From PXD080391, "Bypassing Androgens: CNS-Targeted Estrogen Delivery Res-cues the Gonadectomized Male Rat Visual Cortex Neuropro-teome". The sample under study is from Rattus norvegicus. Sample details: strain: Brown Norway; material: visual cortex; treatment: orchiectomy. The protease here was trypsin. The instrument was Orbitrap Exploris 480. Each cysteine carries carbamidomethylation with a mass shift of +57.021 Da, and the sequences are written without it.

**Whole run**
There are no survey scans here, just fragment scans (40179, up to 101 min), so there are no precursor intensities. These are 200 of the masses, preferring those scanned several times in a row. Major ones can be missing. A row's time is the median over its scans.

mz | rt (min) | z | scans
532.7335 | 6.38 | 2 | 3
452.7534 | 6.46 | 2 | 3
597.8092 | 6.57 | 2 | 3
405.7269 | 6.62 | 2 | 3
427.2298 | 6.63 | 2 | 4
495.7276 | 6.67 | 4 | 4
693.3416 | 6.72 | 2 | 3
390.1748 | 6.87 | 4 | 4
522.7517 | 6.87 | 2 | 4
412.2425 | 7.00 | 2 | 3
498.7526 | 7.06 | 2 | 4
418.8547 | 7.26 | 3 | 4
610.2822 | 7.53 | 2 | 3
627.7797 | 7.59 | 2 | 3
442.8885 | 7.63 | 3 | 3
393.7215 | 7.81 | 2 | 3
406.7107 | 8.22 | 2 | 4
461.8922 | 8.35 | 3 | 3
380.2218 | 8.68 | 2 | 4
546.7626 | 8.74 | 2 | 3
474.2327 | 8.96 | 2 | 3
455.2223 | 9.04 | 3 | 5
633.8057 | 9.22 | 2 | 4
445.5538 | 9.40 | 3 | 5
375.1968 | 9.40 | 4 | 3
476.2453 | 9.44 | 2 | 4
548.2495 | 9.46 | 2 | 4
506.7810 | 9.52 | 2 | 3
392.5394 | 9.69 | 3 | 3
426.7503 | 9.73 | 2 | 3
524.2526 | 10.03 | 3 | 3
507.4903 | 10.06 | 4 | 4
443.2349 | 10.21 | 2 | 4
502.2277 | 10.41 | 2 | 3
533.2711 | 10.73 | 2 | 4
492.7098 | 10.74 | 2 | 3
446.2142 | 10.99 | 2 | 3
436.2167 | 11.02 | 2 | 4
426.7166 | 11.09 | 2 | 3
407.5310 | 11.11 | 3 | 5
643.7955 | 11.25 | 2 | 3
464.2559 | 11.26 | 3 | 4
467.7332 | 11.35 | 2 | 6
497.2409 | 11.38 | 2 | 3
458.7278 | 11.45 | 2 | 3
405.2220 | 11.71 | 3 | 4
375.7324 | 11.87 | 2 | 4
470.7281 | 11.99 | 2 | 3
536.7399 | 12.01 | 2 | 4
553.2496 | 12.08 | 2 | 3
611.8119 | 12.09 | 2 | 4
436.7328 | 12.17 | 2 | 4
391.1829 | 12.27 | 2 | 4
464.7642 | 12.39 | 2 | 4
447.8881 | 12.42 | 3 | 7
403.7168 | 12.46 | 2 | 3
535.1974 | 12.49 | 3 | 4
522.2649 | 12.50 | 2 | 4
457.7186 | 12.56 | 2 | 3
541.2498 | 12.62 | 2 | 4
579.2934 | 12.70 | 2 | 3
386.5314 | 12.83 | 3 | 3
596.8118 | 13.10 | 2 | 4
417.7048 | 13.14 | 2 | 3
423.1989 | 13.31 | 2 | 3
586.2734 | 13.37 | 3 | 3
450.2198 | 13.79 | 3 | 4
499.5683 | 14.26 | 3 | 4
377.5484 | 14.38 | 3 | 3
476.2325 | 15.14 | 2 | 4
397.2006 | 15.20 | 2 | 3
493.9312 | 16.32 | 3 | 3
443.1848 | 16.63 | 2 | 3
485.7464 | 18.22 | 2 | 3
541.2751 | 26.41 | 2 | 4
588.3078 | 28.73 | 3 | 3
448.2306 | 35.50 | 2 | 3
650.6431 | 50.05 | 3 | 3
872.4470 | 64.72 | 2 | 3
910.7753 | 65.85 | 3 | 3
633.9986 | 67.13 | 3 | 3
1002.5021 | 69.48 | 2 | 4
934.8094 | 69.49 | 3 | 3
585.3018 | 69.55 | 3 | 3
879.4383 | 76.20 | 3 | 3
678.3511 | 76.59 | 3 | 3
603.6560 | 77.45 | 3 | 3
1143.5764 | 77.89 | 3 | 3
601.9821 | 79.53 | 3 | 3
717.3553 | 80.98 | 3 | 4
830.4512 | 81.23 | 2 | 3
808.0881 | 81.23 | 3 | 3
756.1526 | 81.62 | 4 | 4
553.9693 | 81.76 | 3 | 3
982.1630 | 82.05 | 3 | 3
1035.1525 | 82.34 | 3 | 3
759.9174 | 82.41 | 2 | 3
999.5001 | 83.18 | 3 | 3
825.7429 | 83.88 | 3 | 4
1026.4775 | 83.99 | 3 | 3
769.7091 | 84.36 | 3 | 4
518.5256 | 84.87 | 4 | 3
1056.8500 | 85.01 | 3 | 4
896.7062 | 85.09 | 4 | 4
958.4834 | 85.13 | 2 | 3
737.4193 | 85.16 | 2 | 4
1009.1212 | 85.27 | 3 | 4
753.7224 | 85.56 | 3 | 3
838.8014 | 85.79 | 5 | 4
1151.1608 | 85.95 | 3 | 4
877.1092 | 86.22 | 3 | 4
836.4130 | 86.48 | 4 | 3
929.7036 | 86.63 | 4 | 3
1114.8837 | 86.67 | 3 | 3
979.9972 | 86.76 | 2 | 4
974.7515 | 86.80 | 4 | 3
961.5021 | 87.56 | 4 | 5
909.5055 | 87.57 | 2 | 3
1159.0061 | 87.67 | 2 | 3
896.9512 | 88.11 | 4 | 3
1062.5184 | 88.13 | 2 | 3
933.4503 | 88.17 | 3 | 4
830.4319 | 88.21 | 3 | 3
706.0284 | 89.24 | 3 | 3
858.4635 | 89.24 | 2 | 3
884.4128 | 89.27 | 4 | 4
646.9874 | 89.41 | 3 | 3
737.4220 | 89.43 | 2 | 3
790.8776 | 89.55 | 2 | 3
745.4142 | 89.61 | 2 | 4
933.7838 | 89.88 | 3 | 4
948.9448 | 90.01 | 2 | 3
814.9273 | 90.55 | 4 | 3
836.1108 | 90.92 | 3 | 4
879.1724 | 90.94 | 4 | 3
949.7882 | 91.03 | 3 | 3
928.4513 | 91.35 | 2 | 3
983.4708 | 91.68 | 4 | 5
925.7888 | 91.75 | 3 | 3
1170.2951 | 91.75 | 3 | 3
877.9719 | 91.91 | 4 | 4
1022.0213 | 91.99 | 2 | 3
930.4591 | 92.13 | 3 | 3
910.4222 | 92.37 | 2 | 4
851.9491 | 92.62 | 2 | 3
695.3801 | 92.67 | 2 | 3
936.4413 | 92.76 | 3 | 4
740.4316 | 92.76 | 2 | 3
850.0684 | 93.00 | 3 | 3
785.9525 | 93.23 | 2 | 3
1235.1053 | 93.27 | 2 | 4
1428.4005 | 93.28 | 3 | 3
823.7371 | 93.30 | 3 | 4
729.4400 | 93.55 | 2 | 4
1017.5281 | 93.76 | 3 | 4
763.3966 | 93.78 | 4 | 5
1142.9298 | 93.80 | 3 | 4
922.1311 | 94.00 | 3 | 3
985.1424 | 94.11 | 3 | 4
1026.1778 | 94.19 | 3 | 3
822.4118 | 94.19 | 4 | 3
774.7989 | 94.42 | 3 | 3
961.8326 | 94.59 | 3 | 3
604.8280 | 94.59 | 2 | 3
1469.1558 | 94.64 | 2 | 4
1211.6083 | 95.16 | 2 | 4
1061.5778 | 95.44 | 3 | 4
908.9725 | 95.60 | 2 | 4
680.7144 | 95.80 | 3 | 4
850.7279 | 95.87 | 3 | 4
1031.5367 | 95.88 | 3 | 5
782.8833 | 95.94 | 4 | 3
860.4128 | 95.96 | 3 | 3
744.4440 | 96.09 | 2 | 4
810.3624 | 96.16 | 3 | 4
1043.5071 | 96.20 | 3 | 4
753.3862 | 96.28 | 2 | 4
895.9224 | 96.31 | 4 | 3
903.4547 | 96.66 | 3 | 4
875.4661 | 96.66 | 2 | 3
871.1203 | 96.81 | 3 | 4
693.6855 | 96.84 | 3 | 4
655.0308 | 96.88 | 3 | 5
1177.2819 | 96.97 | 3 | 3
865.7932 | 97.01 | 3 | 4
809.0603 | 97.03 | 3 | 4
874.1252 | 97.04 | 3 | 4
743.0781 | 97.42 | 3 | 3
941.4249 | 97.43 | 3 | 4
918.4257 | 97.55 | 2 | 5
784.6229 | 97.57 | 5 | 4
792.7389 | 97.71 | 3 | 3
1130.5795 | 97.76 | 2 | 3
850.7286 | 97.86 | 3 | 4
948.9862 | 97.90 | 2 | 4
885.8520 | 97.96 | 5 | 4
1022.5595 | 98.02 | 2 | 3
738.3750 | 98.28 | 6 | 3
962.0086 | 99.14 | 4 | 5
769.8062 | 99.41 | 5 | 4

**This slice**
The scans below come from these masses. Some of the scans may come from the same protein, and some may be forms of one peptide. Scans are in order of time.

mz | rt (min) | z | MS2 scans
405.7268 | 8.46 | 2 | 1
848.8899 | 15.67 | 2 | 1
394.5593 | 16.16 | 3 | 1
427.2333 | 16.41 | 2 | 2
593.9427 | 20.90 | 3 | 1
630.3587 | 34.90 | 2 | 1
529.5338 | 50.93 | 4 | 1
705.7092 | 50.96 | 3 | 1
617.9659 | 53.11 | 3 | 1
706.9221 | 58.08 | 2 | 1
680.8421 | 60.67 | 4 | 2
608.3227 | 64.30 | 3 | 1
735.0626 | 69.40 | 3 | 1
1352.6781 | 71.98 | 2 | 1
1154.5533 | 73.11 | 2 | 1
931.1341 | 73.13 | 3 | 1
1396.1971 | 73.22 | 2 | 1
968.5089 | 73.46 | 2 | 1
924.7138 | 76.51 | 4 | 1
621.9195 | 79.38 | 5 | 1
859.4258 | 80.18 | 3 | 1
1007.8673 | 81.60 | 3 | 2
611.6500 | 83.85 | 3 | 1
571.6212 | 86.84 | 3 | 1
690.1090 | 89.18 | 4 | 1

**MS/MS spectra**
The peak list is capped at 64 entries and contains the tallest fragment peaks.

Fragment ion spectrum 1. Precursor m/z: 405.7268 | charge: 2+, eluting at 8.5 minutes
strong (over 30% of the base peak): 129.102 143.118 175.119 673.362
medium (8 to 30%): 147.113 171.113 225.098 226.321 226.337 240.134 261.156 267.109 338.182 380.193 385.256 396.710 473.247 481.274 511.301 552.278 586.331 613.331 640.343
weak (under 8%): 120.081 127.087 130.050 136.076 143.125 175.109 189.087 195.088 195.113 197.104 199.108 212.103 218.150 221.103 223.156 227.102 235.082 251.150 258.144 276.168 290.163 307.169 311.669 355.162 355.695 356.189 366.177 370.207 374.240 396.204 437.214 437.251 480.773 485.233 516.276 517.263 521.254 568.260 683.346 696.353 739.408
Marked peaks: 147.113 = y1; 261.156 = y2; 374.240 = y3; 511.301 = y4; 640.343 = y5; 739.408 = y6; 370.207 = y6^2; 171.113 = b2; 437.214 = b4; 129.102 = y1-H2O; 311.669 = y5-H2O^2; 143.118 = a2; 366.177 = internal-VEH; 380.193 = internal-EHI
Candidates:
1. AVEHINK (99%)

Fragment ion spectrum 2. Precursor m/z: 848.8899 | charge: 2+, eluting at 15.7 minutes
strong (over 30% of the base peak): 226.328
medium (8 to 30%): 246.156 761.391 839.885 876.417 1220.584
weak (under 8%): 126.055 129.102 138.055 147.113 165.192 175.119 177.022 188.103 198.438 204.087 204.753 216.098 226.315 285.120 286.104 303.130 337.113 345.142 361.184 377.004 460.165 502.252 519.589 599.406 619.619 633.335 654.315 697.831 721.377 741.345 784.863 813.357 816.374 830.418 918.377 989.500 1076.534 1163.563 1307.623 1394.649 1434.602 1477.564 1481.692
Marked peaks: 175.119 = y1; 246.156 = y2; 361.184 = y3; 633.335 = y6; 761.391 = y7; 876.417 = y8; 989.500 = y9; 1076.534 = y10; 1163.563 = y11; 1220.584 = y12; 1307.623 = y13; 654.315 = y13^2; 1394.649 = y14; 697.831 = y14^2; 1481.692 = y15; 741.345 = y15^2; 784.863 = y16^2; 216.098 = b2; 303.130 = b3; 285.120 = b3-H2O; 286.104 = b3-NH3; 460.165 = b5-NH3; 918.377 = b10-H2O; 1434.602 = b15-NH3; 188.103 = a2; 839.885 = precursor-H2O^2
Candidates:
1. QSSSSGSSIDQGSKDAR (99%)

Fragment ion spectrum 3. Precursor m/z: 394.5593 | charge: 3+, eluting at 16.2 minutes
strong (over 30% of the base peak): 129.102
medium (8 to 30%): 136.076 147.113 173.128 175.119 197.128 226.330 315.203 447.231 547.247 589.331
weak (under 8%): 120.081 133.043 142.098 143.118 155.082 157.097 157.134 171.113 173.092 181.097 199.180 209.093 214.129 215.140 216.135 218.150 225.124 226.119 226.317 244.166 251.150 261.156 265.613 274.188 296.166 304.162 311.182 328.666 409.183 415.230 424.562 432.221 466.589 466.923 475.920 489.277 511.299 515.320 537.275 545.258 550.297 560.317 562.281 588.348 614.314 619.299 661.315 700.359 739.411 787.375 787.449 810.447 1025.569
Against scan 1, this peptide measures about 371.22 Da heavier. The peaks in common include that scan's y1, y2, y4 and y6.
Marked peaks: 147.113 = y1; 261.156 = y2; 511.299 = y4; 739.411 = y6; 810.447 = y7; 1025.569 = y9; 157.097 = b2; 226.119 = b3-H2O; 129.102 = a2; 216.135 = a3; 315.203 = internal-VSK
Candidates:
1. GVSKAVEHINK (99%)

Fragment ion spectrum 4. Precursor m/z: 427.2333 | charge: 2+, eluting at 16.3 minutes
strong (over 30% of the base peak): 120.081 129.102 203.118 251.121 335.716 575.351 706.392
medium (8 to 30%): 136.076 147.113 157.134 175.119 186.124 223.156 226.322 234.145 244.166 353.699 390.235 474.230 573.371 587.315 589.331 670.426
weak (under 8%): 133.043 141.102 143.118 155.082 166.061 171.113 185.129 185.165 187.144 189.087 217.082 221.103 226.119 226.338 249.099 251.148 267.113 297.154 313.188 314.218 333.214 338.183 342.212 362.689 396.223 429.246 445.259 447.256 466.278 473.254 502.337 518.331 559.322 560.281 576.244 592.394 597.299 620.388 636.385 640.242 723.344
Marked peaks: 147.113 = y1; 234.145 = y2; 333.214 = y3; 390.235 = y4; 518.331 = y5; 575.351 = y6; 706.392 = y7; 353.699 = y7^2; 129.102 = y1-H2O; 251.121 = a2; 342.212 = internal-GKGV; 120.081 = imm F
Candidates:
1. FMGKGVSK (99%)

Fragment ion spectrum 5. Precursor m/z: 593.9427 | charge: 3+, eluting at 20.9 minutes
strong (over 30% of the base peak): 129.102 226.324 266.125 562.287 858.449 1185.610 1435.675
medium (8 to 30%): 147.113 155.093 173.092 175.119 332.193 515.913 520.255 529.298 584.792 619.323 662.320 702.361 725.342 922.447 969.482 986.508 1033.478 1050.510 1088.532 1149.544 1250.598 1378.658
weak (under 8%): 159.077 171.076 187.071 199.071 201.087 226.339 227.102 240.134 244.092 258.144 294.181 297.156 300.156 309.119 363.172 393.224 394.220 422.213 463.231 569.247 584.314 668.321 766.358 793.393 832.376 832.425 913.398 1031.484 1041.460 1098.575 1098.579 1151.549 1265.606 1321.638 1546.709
Marked peaks: 175.119 = y1; 832.425 = y7; 1149.544 = y10; 1250.598 = y11; 1321.638 = y12; 1378.658 = y13; 1435.675 = y14; 1546.709 = y15-NH3; 199.071 = b2-H2O
Candidates:
1. ESQGGATSTEGTRDVER (90%)

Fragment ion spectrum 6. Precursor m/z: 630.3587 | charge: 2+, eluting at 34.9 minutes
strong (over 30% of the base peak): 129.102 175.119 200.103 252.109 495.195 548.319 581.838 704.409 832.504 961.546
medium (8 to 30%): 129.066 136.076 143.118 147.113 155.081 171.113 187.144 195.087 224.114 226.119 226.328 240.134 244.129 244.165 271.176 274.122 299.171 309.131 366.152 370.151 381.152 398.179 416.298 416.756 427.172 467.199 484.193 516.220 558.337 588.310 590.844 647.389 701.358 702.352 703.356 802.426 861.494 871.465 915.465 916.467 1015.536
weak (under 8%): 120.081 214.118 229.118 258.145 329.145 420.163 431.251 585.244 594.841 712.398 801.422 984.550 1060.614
Marked peaks: 175.119 = y1; 548.319 = y4; 647.389 = y5; 704.409 = y6; 832.504 = y7; 416.756 = y7^2; 961.546 = y8; 1060.614 = y9; 594.841 = y11^2; 129.066 = b2; 200.103 = b3; 299.171 = b4; 712.398 = b8; 271.176 = a4; 136.076 = imm Y
Candidates:
1. AGAVEKGVPLYR (99%)

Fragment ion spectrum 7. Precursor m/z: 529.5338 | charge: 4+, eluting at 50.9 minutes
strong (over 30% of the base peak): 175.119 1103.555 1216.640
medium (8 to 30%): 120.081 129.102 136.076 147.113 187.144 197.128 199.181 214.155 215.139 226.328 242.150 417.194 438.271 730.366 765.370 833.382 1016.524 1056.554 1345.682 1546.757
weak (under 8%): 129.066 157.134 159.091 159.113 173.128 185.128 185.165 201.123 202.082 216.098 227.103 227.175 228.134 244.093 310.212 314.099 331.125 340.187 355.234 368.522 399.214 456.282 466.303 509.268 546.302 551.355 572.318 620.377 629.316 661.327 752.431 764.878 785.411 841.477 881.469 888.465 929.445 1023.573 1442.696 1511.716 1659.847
Marked peaks: 175.119 = y1; 546.302 = y4; 661.327 = y5; 888.465 = y7; 1016.524 = y8; 1103.555 = y9; 368.522 = y9^3; 1216.640 = y10; 1345.682 = y11; 730.366 = y12^2; 1546.757 = y13; 1659.847 = y14; 242.150 = b2; 355.234 = b3; 456.282 = b4; 785.411 = b14^2; 1442.696 = y12-NH3; 764.878 = y13-H2O^2; 765.370 = y13-NH3^2; 438.271 = b4-H2O; 551.355 = b5-H2O; 752.431 = b7-H2O; 881.469 = b8-H2O; 214.155 = a2; 173.128 = internal-LS-CO; 187.144 = internal-LT-CO; 197.128 = internal-LT-H2O; 199.181 = internal-LL-CO; 201.123 = internal-LS; 202.082 = internal-SN; 215.139 = internal-LT; 216.098 = internal-SQ; 227.175 = internal-LL; 244.093 = internal-NE; 331.125 = internal-SNE
Candidates:
1. QLLTLSNELSQARDENKR (99%)

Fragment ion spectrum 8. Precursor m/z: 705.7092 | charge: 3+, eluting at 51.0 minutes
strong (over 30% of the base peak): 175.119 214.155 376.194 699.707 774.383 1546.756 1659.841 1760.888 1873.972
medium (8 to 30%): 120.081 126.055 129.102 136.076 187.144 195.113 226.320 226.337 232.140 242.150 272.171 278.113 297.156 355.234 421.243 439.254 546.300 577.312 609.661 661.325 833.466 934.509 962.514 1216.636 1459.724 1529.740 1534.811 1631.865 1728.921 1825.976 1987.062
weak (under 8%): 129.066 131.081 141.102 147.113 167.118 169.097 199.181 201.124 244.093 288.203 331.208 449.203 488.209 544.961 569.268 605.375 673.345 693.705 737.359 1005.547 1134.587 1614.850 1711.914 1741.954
The same neutral mass as scan 7, in a different charge state and at about the same time. Recurring here: that scan's b2, b3, y1, y4, y5, y10, y13 and y14.
Marked peaks: 175.119 = y1; 546.300 = y4; 661.325 = y5; 1216.636 = y10; 673.345 = y11^2; 1459.724 = y12; 1546.756 = y13; 1659.841 = y14; 1760.888 = y15; 1873.972 = y16; 1987.062 = y17; 242.150 = b2; 355.234 = b3; 1529.740 = y13-NH3; 439.254 = b4-NH3; 214.155 = a2; 699.707 = precursor-H2O^3; 201.124 = internal-LS; 244.093 = internal-NE
Candidates:
1. QLLTLSNELSQARDENKR (99%)
Probably co-isolated: SAPAQGGSAPAPPPPPTHTVQHEGFLLR (4+), giving 288.203 = y2; 569.268 = b7; 605.375 = y5; 1534.811 = y13; 1631.865 = y14; 1728.921 = y15; 1825.976 = y16

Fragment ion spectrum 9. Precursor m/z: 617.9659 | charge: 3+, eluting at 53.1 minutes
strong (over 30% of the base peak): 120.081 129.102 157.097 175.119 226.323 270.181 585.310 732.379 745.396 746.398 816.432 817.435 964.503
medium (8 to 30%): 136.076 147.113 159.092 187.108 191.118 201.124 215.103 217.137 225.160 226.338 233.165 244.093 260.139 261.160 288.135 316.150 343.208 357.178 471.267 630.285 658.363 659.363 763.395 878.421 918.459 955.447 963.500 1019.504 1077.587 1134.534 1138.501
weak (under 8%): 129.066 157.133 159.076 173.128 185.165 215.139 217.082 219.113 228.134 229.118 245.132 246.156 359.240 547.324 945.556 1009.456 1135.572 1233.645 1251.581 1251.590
Marked peaks: 147.113 = y1; 763.395 = y7; 878.421 = y8; 1009.456 = y9; 1138.501 = y10; 1251.590 = y11; 229.118 = b2; 357.178 = b3; 129.102 = y1-H2O; 201.124 = a2
Candidates:
1. IDQLMIEMDGTENKSK (90%)
Probably co-isolated: GVLFASGQNLAR (2+), giving 157.097 = b2; 175.119 = y1; 246.156 = y2; 270.181 = b3; 359.240 = y3; 658.363 = y6; 745.396 = y7; 816.432 = y8; 963.500 = y9

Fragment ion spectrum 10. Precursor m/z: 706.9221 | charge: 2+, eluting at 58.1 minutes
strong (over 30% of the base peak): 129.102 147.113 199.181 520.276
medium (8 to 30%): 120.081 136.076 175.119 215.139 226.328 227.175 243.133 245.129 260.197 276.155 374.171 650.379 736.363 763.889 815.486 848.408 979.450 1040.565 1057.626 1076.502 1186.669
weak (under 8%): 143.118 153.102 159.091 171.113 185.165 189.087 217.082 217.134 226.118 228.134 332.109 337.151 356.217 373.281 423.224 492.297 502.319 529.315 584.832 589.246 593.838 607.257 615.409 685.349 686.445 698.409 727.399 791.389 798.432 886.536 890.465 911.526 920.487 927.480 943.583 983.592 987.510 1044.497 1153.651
Marked peaks: 147.113 = y1; 260.197 = y2; 373.281 = y3; 502.319 = y4; 615.409 = y5; 686.445 = y6; 815.486 = y7; 943.583 = y8; 1057.626 = y9; 529.315 = y9^2; 1186.669 = y10; 593.838 = y10^2; 650.379 = y11^2; 227.175 = b2; 356.217 = b3; 727.399 = b6; 798.432 = b7; 911.526 = b8; 1040.565 = b9; 1153.651 = b10; 129.102 = y1-H2O; 584.832 = y10-H2O^2; 199.181 = a2; 698.409 = precursor-NH3^2
Candidates:
1. ILENKEALELLK (99%)

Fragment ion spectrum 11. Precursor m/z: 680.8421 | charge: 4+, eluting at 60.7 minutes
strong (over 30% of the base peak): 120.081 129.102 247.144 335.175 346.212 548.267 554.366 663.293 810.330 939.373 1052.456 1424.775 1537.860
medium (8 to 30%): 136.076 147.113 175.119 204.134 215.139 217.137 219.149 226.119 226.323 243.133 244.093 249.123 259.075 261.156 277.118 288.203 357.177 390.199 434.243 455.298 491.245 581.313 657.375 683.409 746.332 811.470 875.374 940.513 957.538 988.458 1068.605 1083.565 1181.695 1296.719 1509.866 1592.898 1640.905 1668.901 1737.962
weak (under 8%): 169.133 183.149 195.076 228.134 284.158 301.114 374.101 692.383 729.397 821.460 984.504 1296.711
Marked peaks: 147.113 = y1; 261.156 = y2; 390.199 = y3; 491.245 = y4; 548.267 = y5; 663.293 = y6; 810.330 = y7; 939.373 = y8; 1052.456 = y9; 455.298 = b4; 554.366 = b5; 683.409 = b6; 811.470 = b7; 940.513 = b8; 1068.605 = b9; 1181.695 = b10; 1296.719 = b11; 1424.775 = b12; 1537.860 = b13; 1668.901 = b14; 129.102 = y1-H2O; 746.332 = y7-CH4SO; 875.374 = y8-CH4SO; 988.458 = y9-CH4SO; 219.149 = b4-H2O^2; 1509.866 = a13; 1640.905 = a14; 215.139 = internal-IE-CO; 228.134 = internal-LN; 243.133 = internal-IE; 244.093 = internal-DQ; 357.177 = internal-VEQ
Candidates:
1. KLNVVEQEKIDQLMIEM[Oxidation]DGTENK (99%)

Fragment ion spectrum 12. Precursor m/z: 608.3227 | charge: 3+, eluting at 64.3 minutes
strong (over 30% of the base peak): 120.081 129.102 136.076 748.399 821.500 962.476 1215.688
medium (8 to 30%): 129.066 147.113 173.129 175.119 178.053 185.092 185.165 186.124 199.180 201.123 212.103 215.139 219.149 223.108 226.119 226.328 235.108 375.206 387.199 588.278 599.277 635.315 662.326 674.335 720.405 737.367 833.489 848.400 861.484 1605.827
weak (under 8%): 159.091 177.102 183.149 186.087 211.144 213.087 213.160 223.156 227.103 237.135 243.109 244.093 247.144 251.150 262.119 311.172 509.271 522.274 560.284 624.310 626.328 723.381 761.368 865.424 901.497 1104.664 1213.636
Marked peaks: 147.113 = y1; 375.206 = y3; 522.274 = y4; 737.367 = y6; 865.424 = y7; 962.476 = y8; 635.315 = b5; 748.399 = b6; 861.484 = b7; 129.102 = y1-H2O; 848.400 = y7-NH3; 720.405 = a6; 833.489 = a7; 588.278 = internal-PQTNF; 120.081 = imm F; 136.076 = imm Y
Candidates:
1. YRDTVLLPQTNFPMK (99%)

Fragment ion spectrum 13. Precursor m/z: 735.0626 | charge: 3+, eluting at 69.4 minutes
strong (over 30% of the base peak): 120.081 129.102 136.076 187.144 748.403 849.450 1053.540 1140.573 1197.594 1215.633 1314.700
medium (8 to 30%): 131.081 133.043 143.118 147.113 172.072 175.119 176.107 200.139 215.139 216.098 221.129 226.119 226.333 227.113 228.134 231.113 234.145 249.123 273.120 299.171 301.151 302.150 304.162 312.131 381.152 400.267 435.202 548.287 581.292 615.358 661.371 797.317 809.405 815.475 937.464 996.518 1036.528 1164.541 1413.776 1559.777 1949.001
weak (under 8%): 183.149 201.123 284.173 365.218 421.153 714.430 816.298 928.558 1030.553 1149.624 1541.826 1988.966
Marked peaks: 175.119 = y1; 400.267 = y3; 615.358 = y5; 714.430 = y6; 815.475 = y7; 928.558 = y8; 1215.633 = y11; 1314.700 = y12; 1413.776 = y13; 1541.826 = y14; 249.123 = b2; 231.113 = b2-H2O; 302.150 = b3-H2O; 221.129 = a2; 299.171 = internal-GIQ; 301.151 = internal-ATAG; 120.081 = imm F
Candidates:
1. FTATAGIQVVGDDLTVTNPKR (99%)
Probably co-isolated: CPYEEHIKLVQEVTDFAK (3+), giving 147.113 = y1; 365.218 = y3; 421.153 = b3; 581.292 = y5; 809.405 = y7; 816.298 = b6; 937.464 = y8; 1036.528 = y9; 1949.001 = y16

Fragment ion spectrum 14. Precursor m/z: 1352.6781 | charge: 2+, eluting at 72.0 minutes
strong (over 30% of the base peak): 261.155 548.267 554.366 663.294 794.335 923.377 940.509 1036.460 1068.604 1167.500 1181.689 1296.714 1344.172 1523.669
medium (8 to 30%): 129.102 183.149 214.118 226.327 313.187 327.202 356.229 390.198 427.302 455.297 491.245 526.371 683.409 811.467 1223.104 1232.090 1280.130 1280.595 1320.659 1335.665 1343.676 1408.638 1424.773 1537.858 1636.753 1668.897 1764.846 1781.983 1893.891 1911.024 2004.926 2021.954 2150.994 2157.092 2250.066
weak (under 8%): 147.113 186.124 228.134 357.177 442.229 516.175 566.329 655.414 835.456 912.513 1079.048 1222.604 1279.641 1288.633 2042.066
Relative to scan 11, this peptide measures about 16.00 Da lighter. Recurring here: that scan's b13, b14, y1, y2, y3, y4, y5 and y6. Shifted by that mass: that scan's y7 to 794.335, y8 to 923.377, y9 to 1036.460.
Marked peaks: 147.113 = y1; 261.155 = y2; 390.198 = y3; 491.245 = y4; 548.267 = y5; 663.294 = y6; 794.335 = y7; 923.377 = y8; 1036.460 = y9; 1167.500 = y10; 1280.595 = y11; 1408.638 = y12; 1523.669 = y13; 1636.753 = y14; 1764.846 = y15; 1893.891 = y16; 2021.954 = y17; 2150.994 = y18; 2250.066 = y19; 1232.090 = y21^2; 1288.633 = y22^2; 356.229 = b3; 455.297 = b4; 554.366 = b5; 683.409 = b6; 811.467 = b7; 940.509 = b8; 1068.604 = b9; 1181.689 = b10; 1296.714 = b11; 1424.773 = b12; 1537.858 = b13; 1668.897 = b14; 1781.983 = b15; 1911.024 = b16; 2042.066 = b17; 2157.092 = b18; 1079.048 = b18^2; 1222.604 = b21^2; 129.102 = y1-H2O; 2004.926 = y17-NH3; 1280.130 = y22-NH3^2; 427.302 = a4; 526.371 = a5; 655.414 = a6; 912.513 = a8; 1343.676 = precursor-H2O^2; 1344.172 = precursor-NH3^2; 186.124 = internal-NV-CO; 214.118 = internal-NV; 228.134 = internal-LN; 313.187 = internal-NVV; 327.202 = internal-LNV; 357.177 = internal-VEQ; 442.229 = internal-NVVE; 1223.104 = b21^2 13C
Candidates:
1. KLNVVEQEKIDQLMIEMDGTENK (99%)

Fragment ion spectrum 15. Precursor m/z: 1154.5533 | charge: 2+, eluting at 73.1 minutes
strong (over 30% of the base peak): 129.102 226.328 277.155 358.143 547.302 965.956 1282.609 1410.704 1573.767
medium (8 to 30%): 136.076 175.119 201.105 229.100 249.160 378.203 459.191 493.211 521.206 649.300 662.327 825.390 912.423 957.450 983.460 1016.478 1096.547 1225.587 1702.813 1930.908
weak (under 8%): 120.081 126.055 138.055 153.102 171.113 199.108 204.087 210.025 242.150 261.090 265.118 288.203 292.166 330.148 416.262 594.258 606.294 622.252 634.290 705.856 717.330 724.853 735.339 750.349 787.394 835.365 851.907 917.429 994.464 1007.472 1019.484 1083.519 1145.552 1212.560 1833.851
Marked peaks: 175.119 = y1; 288.203 = y2; 416.262 = y3; 547.302 = y4; 662.327 = y5; 825.390 = y6; 912.423 = y7; 983.460 = y8; 1096.547 = y9; 1225.587 = y10; 1282.609 = y11; 1410.704 = y12; 705.856 = y12^2; 1573.767 = y13; 787.394 = y13^2; 1702.813 = y14; 851.907 = y14^2; 1833.851 = y15; 917.429 = y15^2; 1930.908 = y16; 965.956 = y16^2; 1016.478 = y17^2; 277.155 = b2; 378.203 = b3; 606.294 = b5; 735.339 = b6; 1083.519 = b9; 1212.560 = b10; 957.450 = y16-NH3^2; 1007.472 = y17-H2O^2; 717.330 = b6-H2O; 249.160 = a2; 1145.552 = precursor-H2O^2; 171.113 = internal-TP-CO; 199.108 = internal-TP; 201.105 = internal-PM-CO; 229.100 = internal-PM; 242.150 = internal-QL; 261.090 = internal-ME; 265.118 = internal-YT; 292.166 = internal-YK; 330.148 = internal-TPM; 358.143 = internal-PME; 459.191 = internal-TPME; 493.211 = internal-YTPM; 521.206 = internal-PMEY; 649.300 = internal-PMEYK; 136.076 = imm Y
Candidates:
1. IYTPMEYKGELASYDMQLR (99%)

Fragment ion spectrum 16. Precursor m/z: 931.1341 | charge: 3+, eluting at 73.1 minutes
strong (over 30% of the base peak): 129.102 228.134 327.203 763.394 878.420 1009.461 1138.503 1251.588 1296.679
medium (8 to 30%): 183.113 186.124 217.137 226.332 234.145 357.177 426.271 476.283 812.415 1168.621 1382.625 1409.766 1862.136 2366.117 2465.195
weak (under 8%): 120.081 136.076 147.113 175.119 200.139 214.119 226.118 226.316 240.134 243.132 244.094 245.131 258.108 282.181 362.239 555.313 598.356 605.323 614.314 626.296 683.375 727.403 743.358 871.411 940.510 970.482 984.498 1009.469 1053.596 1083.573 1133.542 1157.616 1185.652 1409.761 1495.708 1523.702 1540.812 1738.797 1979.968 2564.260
Against scan 9, this peptide measures about 939.50 Da heavier. Shared peaks include scan 9's y1, y7, y8, y9, y10 and y11. Moved by the same mass: scan 9's b2 to 1168.621 (b10 here), b3 to 1296.679 (b11 here).
Marked peaks: 147.113 = y1; 234.145 = y2; 362.239 = y3; 476.283 = y4; 605.323 = y5; 763.394 = y7; 878.420 = y8; 1009.461 = y9; 1138.503 = y10; 1251.588 = y11; 626.296 = y11^2; 1382.625 = y12; 1495.708 = y13; 1738.797 = y15; 1979.968 = y17; 2366.117 = y20; 2465.195 = y21; 2564.260 = y22; 228.134 = b2; 327.203 = b3; 426.271 = b4; 555.313 = b5; 683.375 = b6; 812.415 = b7; 940.510 = b8; 1053.596 = b9; 1168.621 = b10; 1296.679 = b11; 1409.761 = b12; 1540.812 = b13; 129.102 = y1-H2O; 200.139 = a2; 186.124 = internal-NV-CO; 214.119 = internal-NV; 217.137 = internal-LM-CO; 243.132 = internal-IE; 244.094 = internal-DQ; 245.131 = internal-LM; 258.108 = internal-EQ; 357.177 = internal-VEQ
Candidates:
1. LNVVEQEKIDQLMIEMDGTENKSK (99%)

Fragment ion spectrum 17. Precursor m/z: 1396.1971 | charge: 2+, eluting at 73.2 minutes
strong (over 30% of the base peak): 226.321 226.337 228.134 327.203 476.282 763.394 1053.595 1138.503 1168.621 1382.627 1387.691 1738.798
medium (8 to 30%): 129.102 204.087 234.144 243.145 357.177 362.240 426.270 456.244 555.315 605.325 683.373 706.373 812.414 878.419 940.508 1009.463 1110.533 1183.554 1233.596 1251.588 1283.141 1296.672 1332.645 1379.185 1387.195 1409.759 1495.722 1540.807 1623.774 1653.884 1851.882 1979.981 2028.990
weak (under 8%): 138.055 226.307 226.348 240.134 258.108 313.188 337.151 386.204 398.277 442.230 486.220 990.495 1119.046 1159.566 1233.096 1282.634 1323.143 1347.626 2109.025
The same neutral mass as scan 16, in a different charge state and at about the same time. Shared peaks include that scan's y8, y9, y10, y11, y12, y13, y15 and y17.
Marked peaks: 234.144 = y2; 362.240 = y3; 476.282 = y4; 605.325 = y5; 706.373 = y6; 763.394 = y7; 878.419 = y8; 1009.463 = y9; 1138.503 = y10; 1251.588 = y11; 1382.627 = y12; 1495.722 = y13; 1623.774 = y14; 1738.798 = y15; 1851.882 = y16; 1979.981 = y17; 990.495 = y17^2; 2109.025 = y18; 1119.046 = y19^2; 1183.554 = y20^2; 1233.096 = y21^2; 1282.634 = y22^2; 228.134 = b2; 327.203 = b3; 426.270 = b4; 555.315 = b5; 683.373 = b6; 812.414 = b7; 940.508 = b8; 1053.595 = b9; 1168.621 = b10; 1296.672 = b11; 1409.759 = b12; 1540.807 = b13; 1653.884 = b14; 2028.990 = b17; 1323.143 = b23^2; 129.102 = y1-H2O; 1110.533 = y19-NH3^2; 398.277 = a4; 1387.195 = precursor-H2O^2; 1387.691 = precursor-NH3^2; 243.145 = internal-NK; 258.108 = internal-EQ; 313.188 = internal-NVV; 357.177 = internal-VEQ; 386.204 = internal-QEK; 442.230 = internal-NVVE; 456.244 = internal-VVEQ; 486.220 = internal-VEQE; 1233.596 = y21^2 13C; 1283.141 = y22^2 13C
Candidates:
1. LNVVEQEKIDQLMIEMDGTENKSK (99%)

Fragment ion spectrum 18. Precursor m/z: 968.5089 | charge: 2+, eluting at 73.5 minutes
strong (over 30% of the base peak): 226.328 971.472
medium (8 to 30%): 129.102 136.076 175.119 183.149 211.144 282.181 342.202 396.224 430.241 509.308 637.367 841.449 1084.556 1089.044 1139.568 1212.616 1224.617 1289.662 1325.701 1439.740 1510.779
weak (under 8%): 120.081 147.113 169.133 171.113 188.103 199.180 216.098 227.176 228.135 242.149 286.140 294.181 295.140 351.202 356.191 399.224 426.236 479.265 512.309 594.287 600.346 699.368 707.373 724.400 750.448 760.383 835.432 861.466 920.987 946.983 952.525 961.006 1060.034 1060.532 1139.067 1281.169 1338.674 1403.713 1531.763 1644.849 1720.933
Marked peaks: 175.119 = y1; 430.241 = y4; 600.346 = y6; 760.383 = y7; 971.472 = y9; 1084.556 = y10; 1212.616 = y11; 1325.701 = y12; 1439.740 = y13; 1510.779 = y14; 216.098 = b2; 426.236 = b4; 724.400 = b7; 295.140 = b3-H2O; 479.265 = b5-H2O; 594.287 = b6-NH3; 707.373 = b7-NH3; 835.432 = b8-NH3; 188.103 = a2; 171.113 = internal-GL; 183.149 = internal-PL-CO; 211.144 = internal-PL; 228.135 = internal-NL; 242.149 = internal-LQ; 282.181 = internal-PLA; 356.191 = internal-NLQ; 396.224 = internal-PLAN; 509.308 = internal-PLANL; 637.367 = internal-PLANLQ
Candidates:
1. NTPLANLQIPNCGLPSAR (99%)

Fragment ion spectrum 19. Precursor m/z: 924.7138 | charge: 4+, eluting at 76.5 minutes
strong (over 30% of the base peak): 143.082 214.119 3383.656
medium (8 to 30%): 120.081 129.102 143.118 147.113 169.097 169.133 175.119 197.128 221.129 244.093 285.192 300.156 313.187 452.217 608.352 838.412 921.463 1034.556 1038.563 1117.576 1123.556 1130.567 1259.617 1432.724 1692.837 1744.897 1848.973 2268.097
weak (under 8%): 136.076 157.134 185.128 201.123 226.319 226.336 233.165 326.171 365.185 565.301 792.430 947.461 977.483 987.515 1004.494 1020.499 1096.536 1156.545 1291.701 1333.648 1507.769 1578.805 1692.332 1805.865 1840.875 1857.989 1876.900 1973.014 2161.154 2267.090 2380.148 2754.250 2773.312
Marked peaks: 147.113 = y1; 365.185 = y3; 452.217 = y4; 565.301 = y5; 792.430 = y7; 921.463 = y8; 1034.556 = y9; 1291.701 = y11; 1507.769 = y13; 1578.805 = y14; 2267.090 = y20; 3383.656 = y29; 1692.332 = y29^2; 143.082 = b2; 214.119 = b3; 313.187 = b4; 1744.897 = b16; 129.102 = y1-H2O; 1805.865 = y16-H2O; 285.192 = a4; 169.133 = internal-VP-CO; 197.128 = internal-VP; 201.123 = internal-LS; 326.171 = internal-PVE; 120.081 = imm F; 1692.837 = y29^2 13C; 2268.097 = y20 13C
Candidates:
1. AAAVPVEFKEHHLSEVQNMASEEKLEQVLSSMK (99%)

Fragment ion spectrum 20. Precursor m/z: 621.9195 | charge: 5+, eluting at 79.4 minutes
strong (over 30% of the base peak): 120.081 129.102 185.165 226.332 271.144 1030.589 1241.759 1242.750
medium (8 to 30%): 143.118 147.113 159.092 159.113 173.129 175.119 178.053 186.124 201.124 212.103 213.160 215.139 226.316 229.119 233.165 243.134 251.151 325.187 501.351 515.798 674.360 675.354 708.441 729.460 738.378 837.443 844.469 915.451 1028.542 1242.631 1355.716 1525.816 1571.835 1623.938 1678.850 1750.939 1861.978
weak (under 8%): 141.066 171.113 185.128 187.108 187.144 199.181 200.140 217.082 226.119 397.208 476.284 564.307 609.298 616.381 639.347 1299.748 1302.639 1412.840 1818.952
Marked peaks: 147.113 = y1; 187.144 = y3^2; 1299.748 = y11; 1412.840 = y12; 1623.938 = y14; 1302.639 = b25^2; 129.102 = y1-H2O; 120.081 = imm F
Candidates:
1. YGKDATNVGDEGGFAPNILENKEALELLK (60%)

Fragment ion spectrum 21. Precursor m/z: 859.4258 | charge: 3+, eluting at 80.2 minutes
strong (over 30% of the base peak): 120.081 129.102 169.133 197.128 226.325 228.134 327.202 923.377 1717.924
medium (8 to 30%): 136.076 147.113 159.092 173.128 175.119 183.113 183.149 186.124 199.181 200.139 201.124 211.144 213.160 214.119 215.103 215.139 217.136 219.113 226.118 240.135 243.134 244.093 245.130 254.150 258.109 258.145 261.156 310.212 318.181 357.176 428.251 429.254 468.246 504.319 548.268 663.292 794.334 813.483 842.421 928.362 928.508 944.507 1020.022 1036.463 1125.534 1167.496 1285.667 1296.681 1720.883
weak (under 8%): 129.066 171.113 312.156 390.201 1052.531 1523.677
Against scan 14, the neutral mass is about 128.09 Da lighter. The peaks in common include scan 14's y3, y5, y6, y7, y8, y9, y10 and y13. Moved by the same mass: scan 14's b4 to 327.202 (b3 here), b12 to 1296.681 (b11 here).
Marked peaks: 147.113 = y1; 261.156 = y2; 390.201 = y3; 548.268 = y5; 663.292 = y6; 794.334 = y7; 923.377 = y8; 1036.463 = y9; 1167.496 = y10; 1523.677 = y13; 1125.534 = y19^2; 228.134 = b2; 327.202 = b3; 1296.681 = b11; 129.102 = y1-H2O; 200.139 = a2; 357.176 = internal-VEQ
Candidates:
1. LNVVEQEKIDQLMIEMDGTENK (99%)

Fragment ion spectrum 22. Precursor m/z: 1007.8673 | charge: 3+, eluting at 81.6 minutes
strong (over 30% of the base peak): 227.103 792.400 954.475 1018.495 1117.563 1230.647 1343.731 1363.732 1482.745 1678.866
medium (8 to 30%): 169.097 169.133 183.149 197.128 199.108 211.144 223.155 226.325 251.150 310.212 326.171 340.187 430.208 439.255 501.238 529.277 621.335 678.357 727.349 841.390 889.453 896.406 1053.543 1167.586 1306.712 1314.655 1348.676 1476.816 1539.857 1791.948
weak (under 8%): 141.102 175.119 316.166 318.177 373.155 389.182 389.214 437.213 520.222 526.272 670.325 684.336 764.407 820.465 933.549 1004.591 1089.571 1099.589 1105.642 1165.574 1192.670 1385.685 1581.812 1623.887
Marked peaks: 318.177 = y3; 389.214 = y4; 526.272 = y5; 670.325 = y7; 727.349 = y8; 841.390 = y9; 954.475 = y10; 1053.543 = y11; 1167.586 = y12; 1314.655 = y13; 1385.685 = y14; 1482.745 = y15; 1581.812 = y16; 1678.866 = y17; 1791.948 = y18; 251.150 = b2; 437.213 = b4; 621.335 = b6; 678.357 = b7; 792.400 = b8; 889.453 = b9; 1018.495 = b10; 1117.563 = b11; 1230.647 = b12; 1343.731 = b13; 1539.857 = b15; 501.238 = b10-NH3^2; 223.155 = a2; 764.407 = a8; 1089.571 = a11; 141.102 = internal-PA-CO; 169.097 = internal-PA; 169.133 = internal-PV-CO; 183.149 = internal-LP-CO; 197.128 = internal-PV; 199.108 = internal-PE-CO; 211.144 = internal-LP; 227.103 = internal-PE; 310.212 = internal-LPV; 316.166 = internal-PAF; 326.171 = internal-PEV; 430.208 = internal-PAFN; 439.255 = internal-PEVI; 529.277 = internal-PAFNV
Candidates:
1. HIADLAGNPEVILPVPAFNVINGGSHAGNK (99%)

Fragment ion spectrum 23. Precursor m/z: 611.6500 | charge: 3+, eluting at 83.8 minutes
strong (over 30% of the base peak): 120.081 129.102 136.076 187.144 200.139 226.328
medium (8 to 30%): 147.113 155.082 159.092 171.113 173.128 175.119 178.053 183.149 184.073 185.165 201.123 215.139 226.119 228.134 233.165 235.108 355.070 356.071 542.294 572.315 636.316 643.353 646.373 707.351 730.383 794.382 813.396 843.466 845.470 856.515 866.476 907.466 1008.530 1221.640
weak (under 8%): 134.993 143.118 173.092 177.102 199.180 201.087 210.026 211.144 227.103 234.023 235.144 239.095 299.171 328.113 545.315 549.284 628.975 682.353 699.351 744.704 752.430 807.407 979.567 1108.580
Marked peaks: 175.119 = y1; 549.284 = y4; 636.316 = y5; 707.351 = y6; 794.382 = y7; 907.466 = y8; 228.134 = b2; 299.171 = b3; 682.353 = b7; 813.396 = b8; 572.315 = y5-CH4SO; 643.353 = y6-CH4SO; 730.383 = y7-CH4SO; 843.466 = y8-CH4SO; 1108.580 = b11-H2O; 200.139 = a2
Candidates:
1. NIANPTAMLLSASNM[Oxidation]LR (99%)
Probably co-isolated: KEGGLGPLNIPLLADVTK (3+), giving 147.113 = y1; 542.294 = b6; 646.373 = y6; 752.430 = b8; 856.515 = y8; 866.476 = b9

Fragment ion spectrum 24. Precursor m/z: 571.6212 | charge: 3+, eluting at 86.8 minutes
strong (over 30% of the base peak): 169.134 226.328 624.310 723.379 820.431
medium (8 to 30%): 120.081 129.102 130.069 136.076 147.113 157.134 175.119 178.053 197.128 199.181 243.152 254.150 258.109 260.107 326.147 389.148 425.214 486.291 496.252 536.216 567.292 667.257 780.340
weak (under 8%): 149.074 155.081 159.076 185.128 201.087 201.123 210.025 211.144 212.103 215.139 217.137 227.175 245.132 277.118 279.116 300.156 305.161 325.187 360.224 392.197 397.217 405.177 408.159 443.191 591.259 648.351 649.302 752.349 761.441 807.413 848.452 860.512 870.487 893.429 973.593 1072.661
Marked peaks: 175.119 = y1; 496.252 = y4; 567.292 = y5; 624.310 = y6; 723.379 = y7; 820.431 = y8; 260.107 = b2; 389.148 = b3; 536.216 = b4; 667.257 = b5; 780.340 = b6; 893.429 = b7; 305.161 = y2-NH3; 392.197 = y3-NH3; 752.349 = a6; 159.076 = internal-AS; 169.134 = internal-PV-CO; 197.128 = internal-PV; 199.181 = internal-IL-CO; 211.144 = internal-LP; 217.137 = internal-MI-CO; 227.175 = internal-IL; 245.132 = internal-MI; 254.150 = internal-PVG; 258.109 = internal-QE; 277.118 = internal-EF; 279.116 = internal-FM; 325.187 = internal-PVGA; 405.177 = internal-QEF; 408.159 = internal-EFM; 120.081 = imm F
Candidates:
1. MQEFMILPVGASSFR (99%)

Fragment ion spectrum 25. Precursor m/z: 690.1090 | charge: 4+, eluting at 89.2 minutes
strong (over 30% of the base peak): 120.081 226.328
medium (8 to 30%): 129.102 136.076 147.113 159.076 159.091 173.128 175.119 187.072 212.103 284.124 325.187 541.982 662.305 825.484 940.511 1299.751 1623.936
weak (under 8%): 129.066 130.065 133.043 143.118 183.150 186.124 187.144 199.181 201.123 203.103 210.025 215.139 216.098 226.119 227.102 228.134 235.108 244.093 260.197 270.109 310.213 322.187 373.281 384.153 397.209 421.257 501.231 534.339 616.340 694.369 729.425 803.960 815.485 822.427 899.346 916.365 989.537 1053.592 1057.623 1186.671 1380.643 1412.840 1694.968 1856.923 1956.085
Relative to scan 10, the neutral mass is about 1344.58 Da heavier. The peaks in common include scan 10's y1, y2, y3, y7, y9 and y10.
Marked peaks: 147.113 = y1; 260.197 = y2; 373.281 = y3; 187.144 = y3^2; 815.485 = y7; 1057.623 = y9; 1186.671 = y10; 1299.751 = y11; 1412.840 = y12; 1623.936 = y14; 541.982 = y14^3; 1694.968 = y15; 1956.085 = y18; 187.072 = b2; 501.231 = b5; 916.365 = b10; 129.102 = y1-H2O; 803.960 = y14-NH3^2; 270.109 = b3-H2O; 384.153 = b4-H2O; 899.346 = b10-NH3; 159.076 = a2; 244.093 = internal-EGG; 325.187 = internal-PNI; 120.081 = imm F
Candidates:
1. DATNVGDEGGFAPNILENKEALELLK (90%)

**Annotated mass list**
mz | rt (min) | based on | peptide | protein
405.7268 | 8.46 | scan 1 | AVEHINK | Eno1 (or a close relative)
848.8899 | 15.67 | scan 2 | QSSSSGSSIDQGSKDAR | Spart
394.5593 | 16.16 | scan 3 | GVSKAVEHINK | Eno1
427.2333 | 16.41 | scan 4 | FMGKGVSK | Eno1
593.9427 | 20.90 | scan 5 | ESQGGATSTEGTRDVER | Spart
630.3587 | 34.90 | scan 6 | AGAVEKGVPLYR | Eno1
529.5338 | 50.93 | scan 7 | QLLTLSNELSQARDENKR | Ezr
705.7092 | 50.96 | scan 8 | QLLTLSNELSQARDENKR | Ezr
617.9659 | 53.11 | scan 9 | IDQLMIEMDGTENKSK | Eno1
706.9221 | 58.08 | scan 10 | ILENKEALELLK | Eno1
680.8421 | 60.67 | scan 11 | KLNVVEQEKIDQLMIEM[Oxidation]DGTENK | Eno1
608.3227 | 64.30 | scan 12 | YRDTVLLPQTNFPMK | Iars2
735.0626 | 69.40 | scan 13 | FTATAGIQVVGDDLTVTNPKR | Eno1
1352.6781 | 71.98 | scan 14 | KLNVVEQEKIDQLMIEMDGTENK | Eno1
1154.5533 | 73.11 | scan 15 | IYTPMEYKGELASYDMQLR | Idh3B
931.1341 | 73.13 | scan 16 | LNVVEQEKIDQLMIEMDGTENKSK | Eno1
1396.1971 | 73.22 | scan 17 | LNVVEQEKIDQLMIEMDGTENKSK | Eno1
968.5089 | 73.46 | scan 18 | NTPLANLQIPNCGLPSAR | Ntrk2
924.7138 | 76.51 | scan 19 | AAAVPVEFKEHHLSEVQNMASEEKLEQVLSSMK | Idh3B
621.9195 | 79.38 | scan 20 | YGKDATNVGDEGGFAPNILENKEALELLK (uncertain) | Eno1, if the peptide is right
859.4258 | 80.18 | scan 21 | LNVVEQEKIDQLMIEMDGTENK | Eno1
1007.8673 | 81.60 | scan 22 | HIADLAGNPEVILPVPAFNVINGGSHAGNK | Eno1
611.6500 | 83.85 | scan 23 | NIANPTAMLLSASNM[Oxidation]LR | Idh3B
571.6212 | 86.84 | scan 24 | MQEFMILPVGASSFR | Eno1
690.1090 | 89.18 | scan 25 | DATNVGDEGGFAPNILENKEALELLK | Eno1

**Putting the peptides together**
- Scans 1, 3, 4, 6, 9, 10, 11, 13, 14, 16, 17, 21, 22, 24 and 25: 13 peptides of Alpha-enolase (Eno1, P04764). These scans cover residues 57-71, 81-105, 121-162, 165-179, 203-228 and 307-327 of its 434 residues. 1 of the peptides could also come from a close relative. Scan 20 may belong here too.
- Scans 2 and 5: 2 peptides of Spartin (Spart, E9PT90). These scans cover residues 379-395 and 652-668 of its 682 residues.
- Scans 15, 19 and 23: 3 peptides of Isocitrate dehydrogenase [NAD] subunit beta, mitochondrial (Idh3B, Q68FX0). These scans cover residues 73-105, 115-133 and 318-334 of its 385 residues.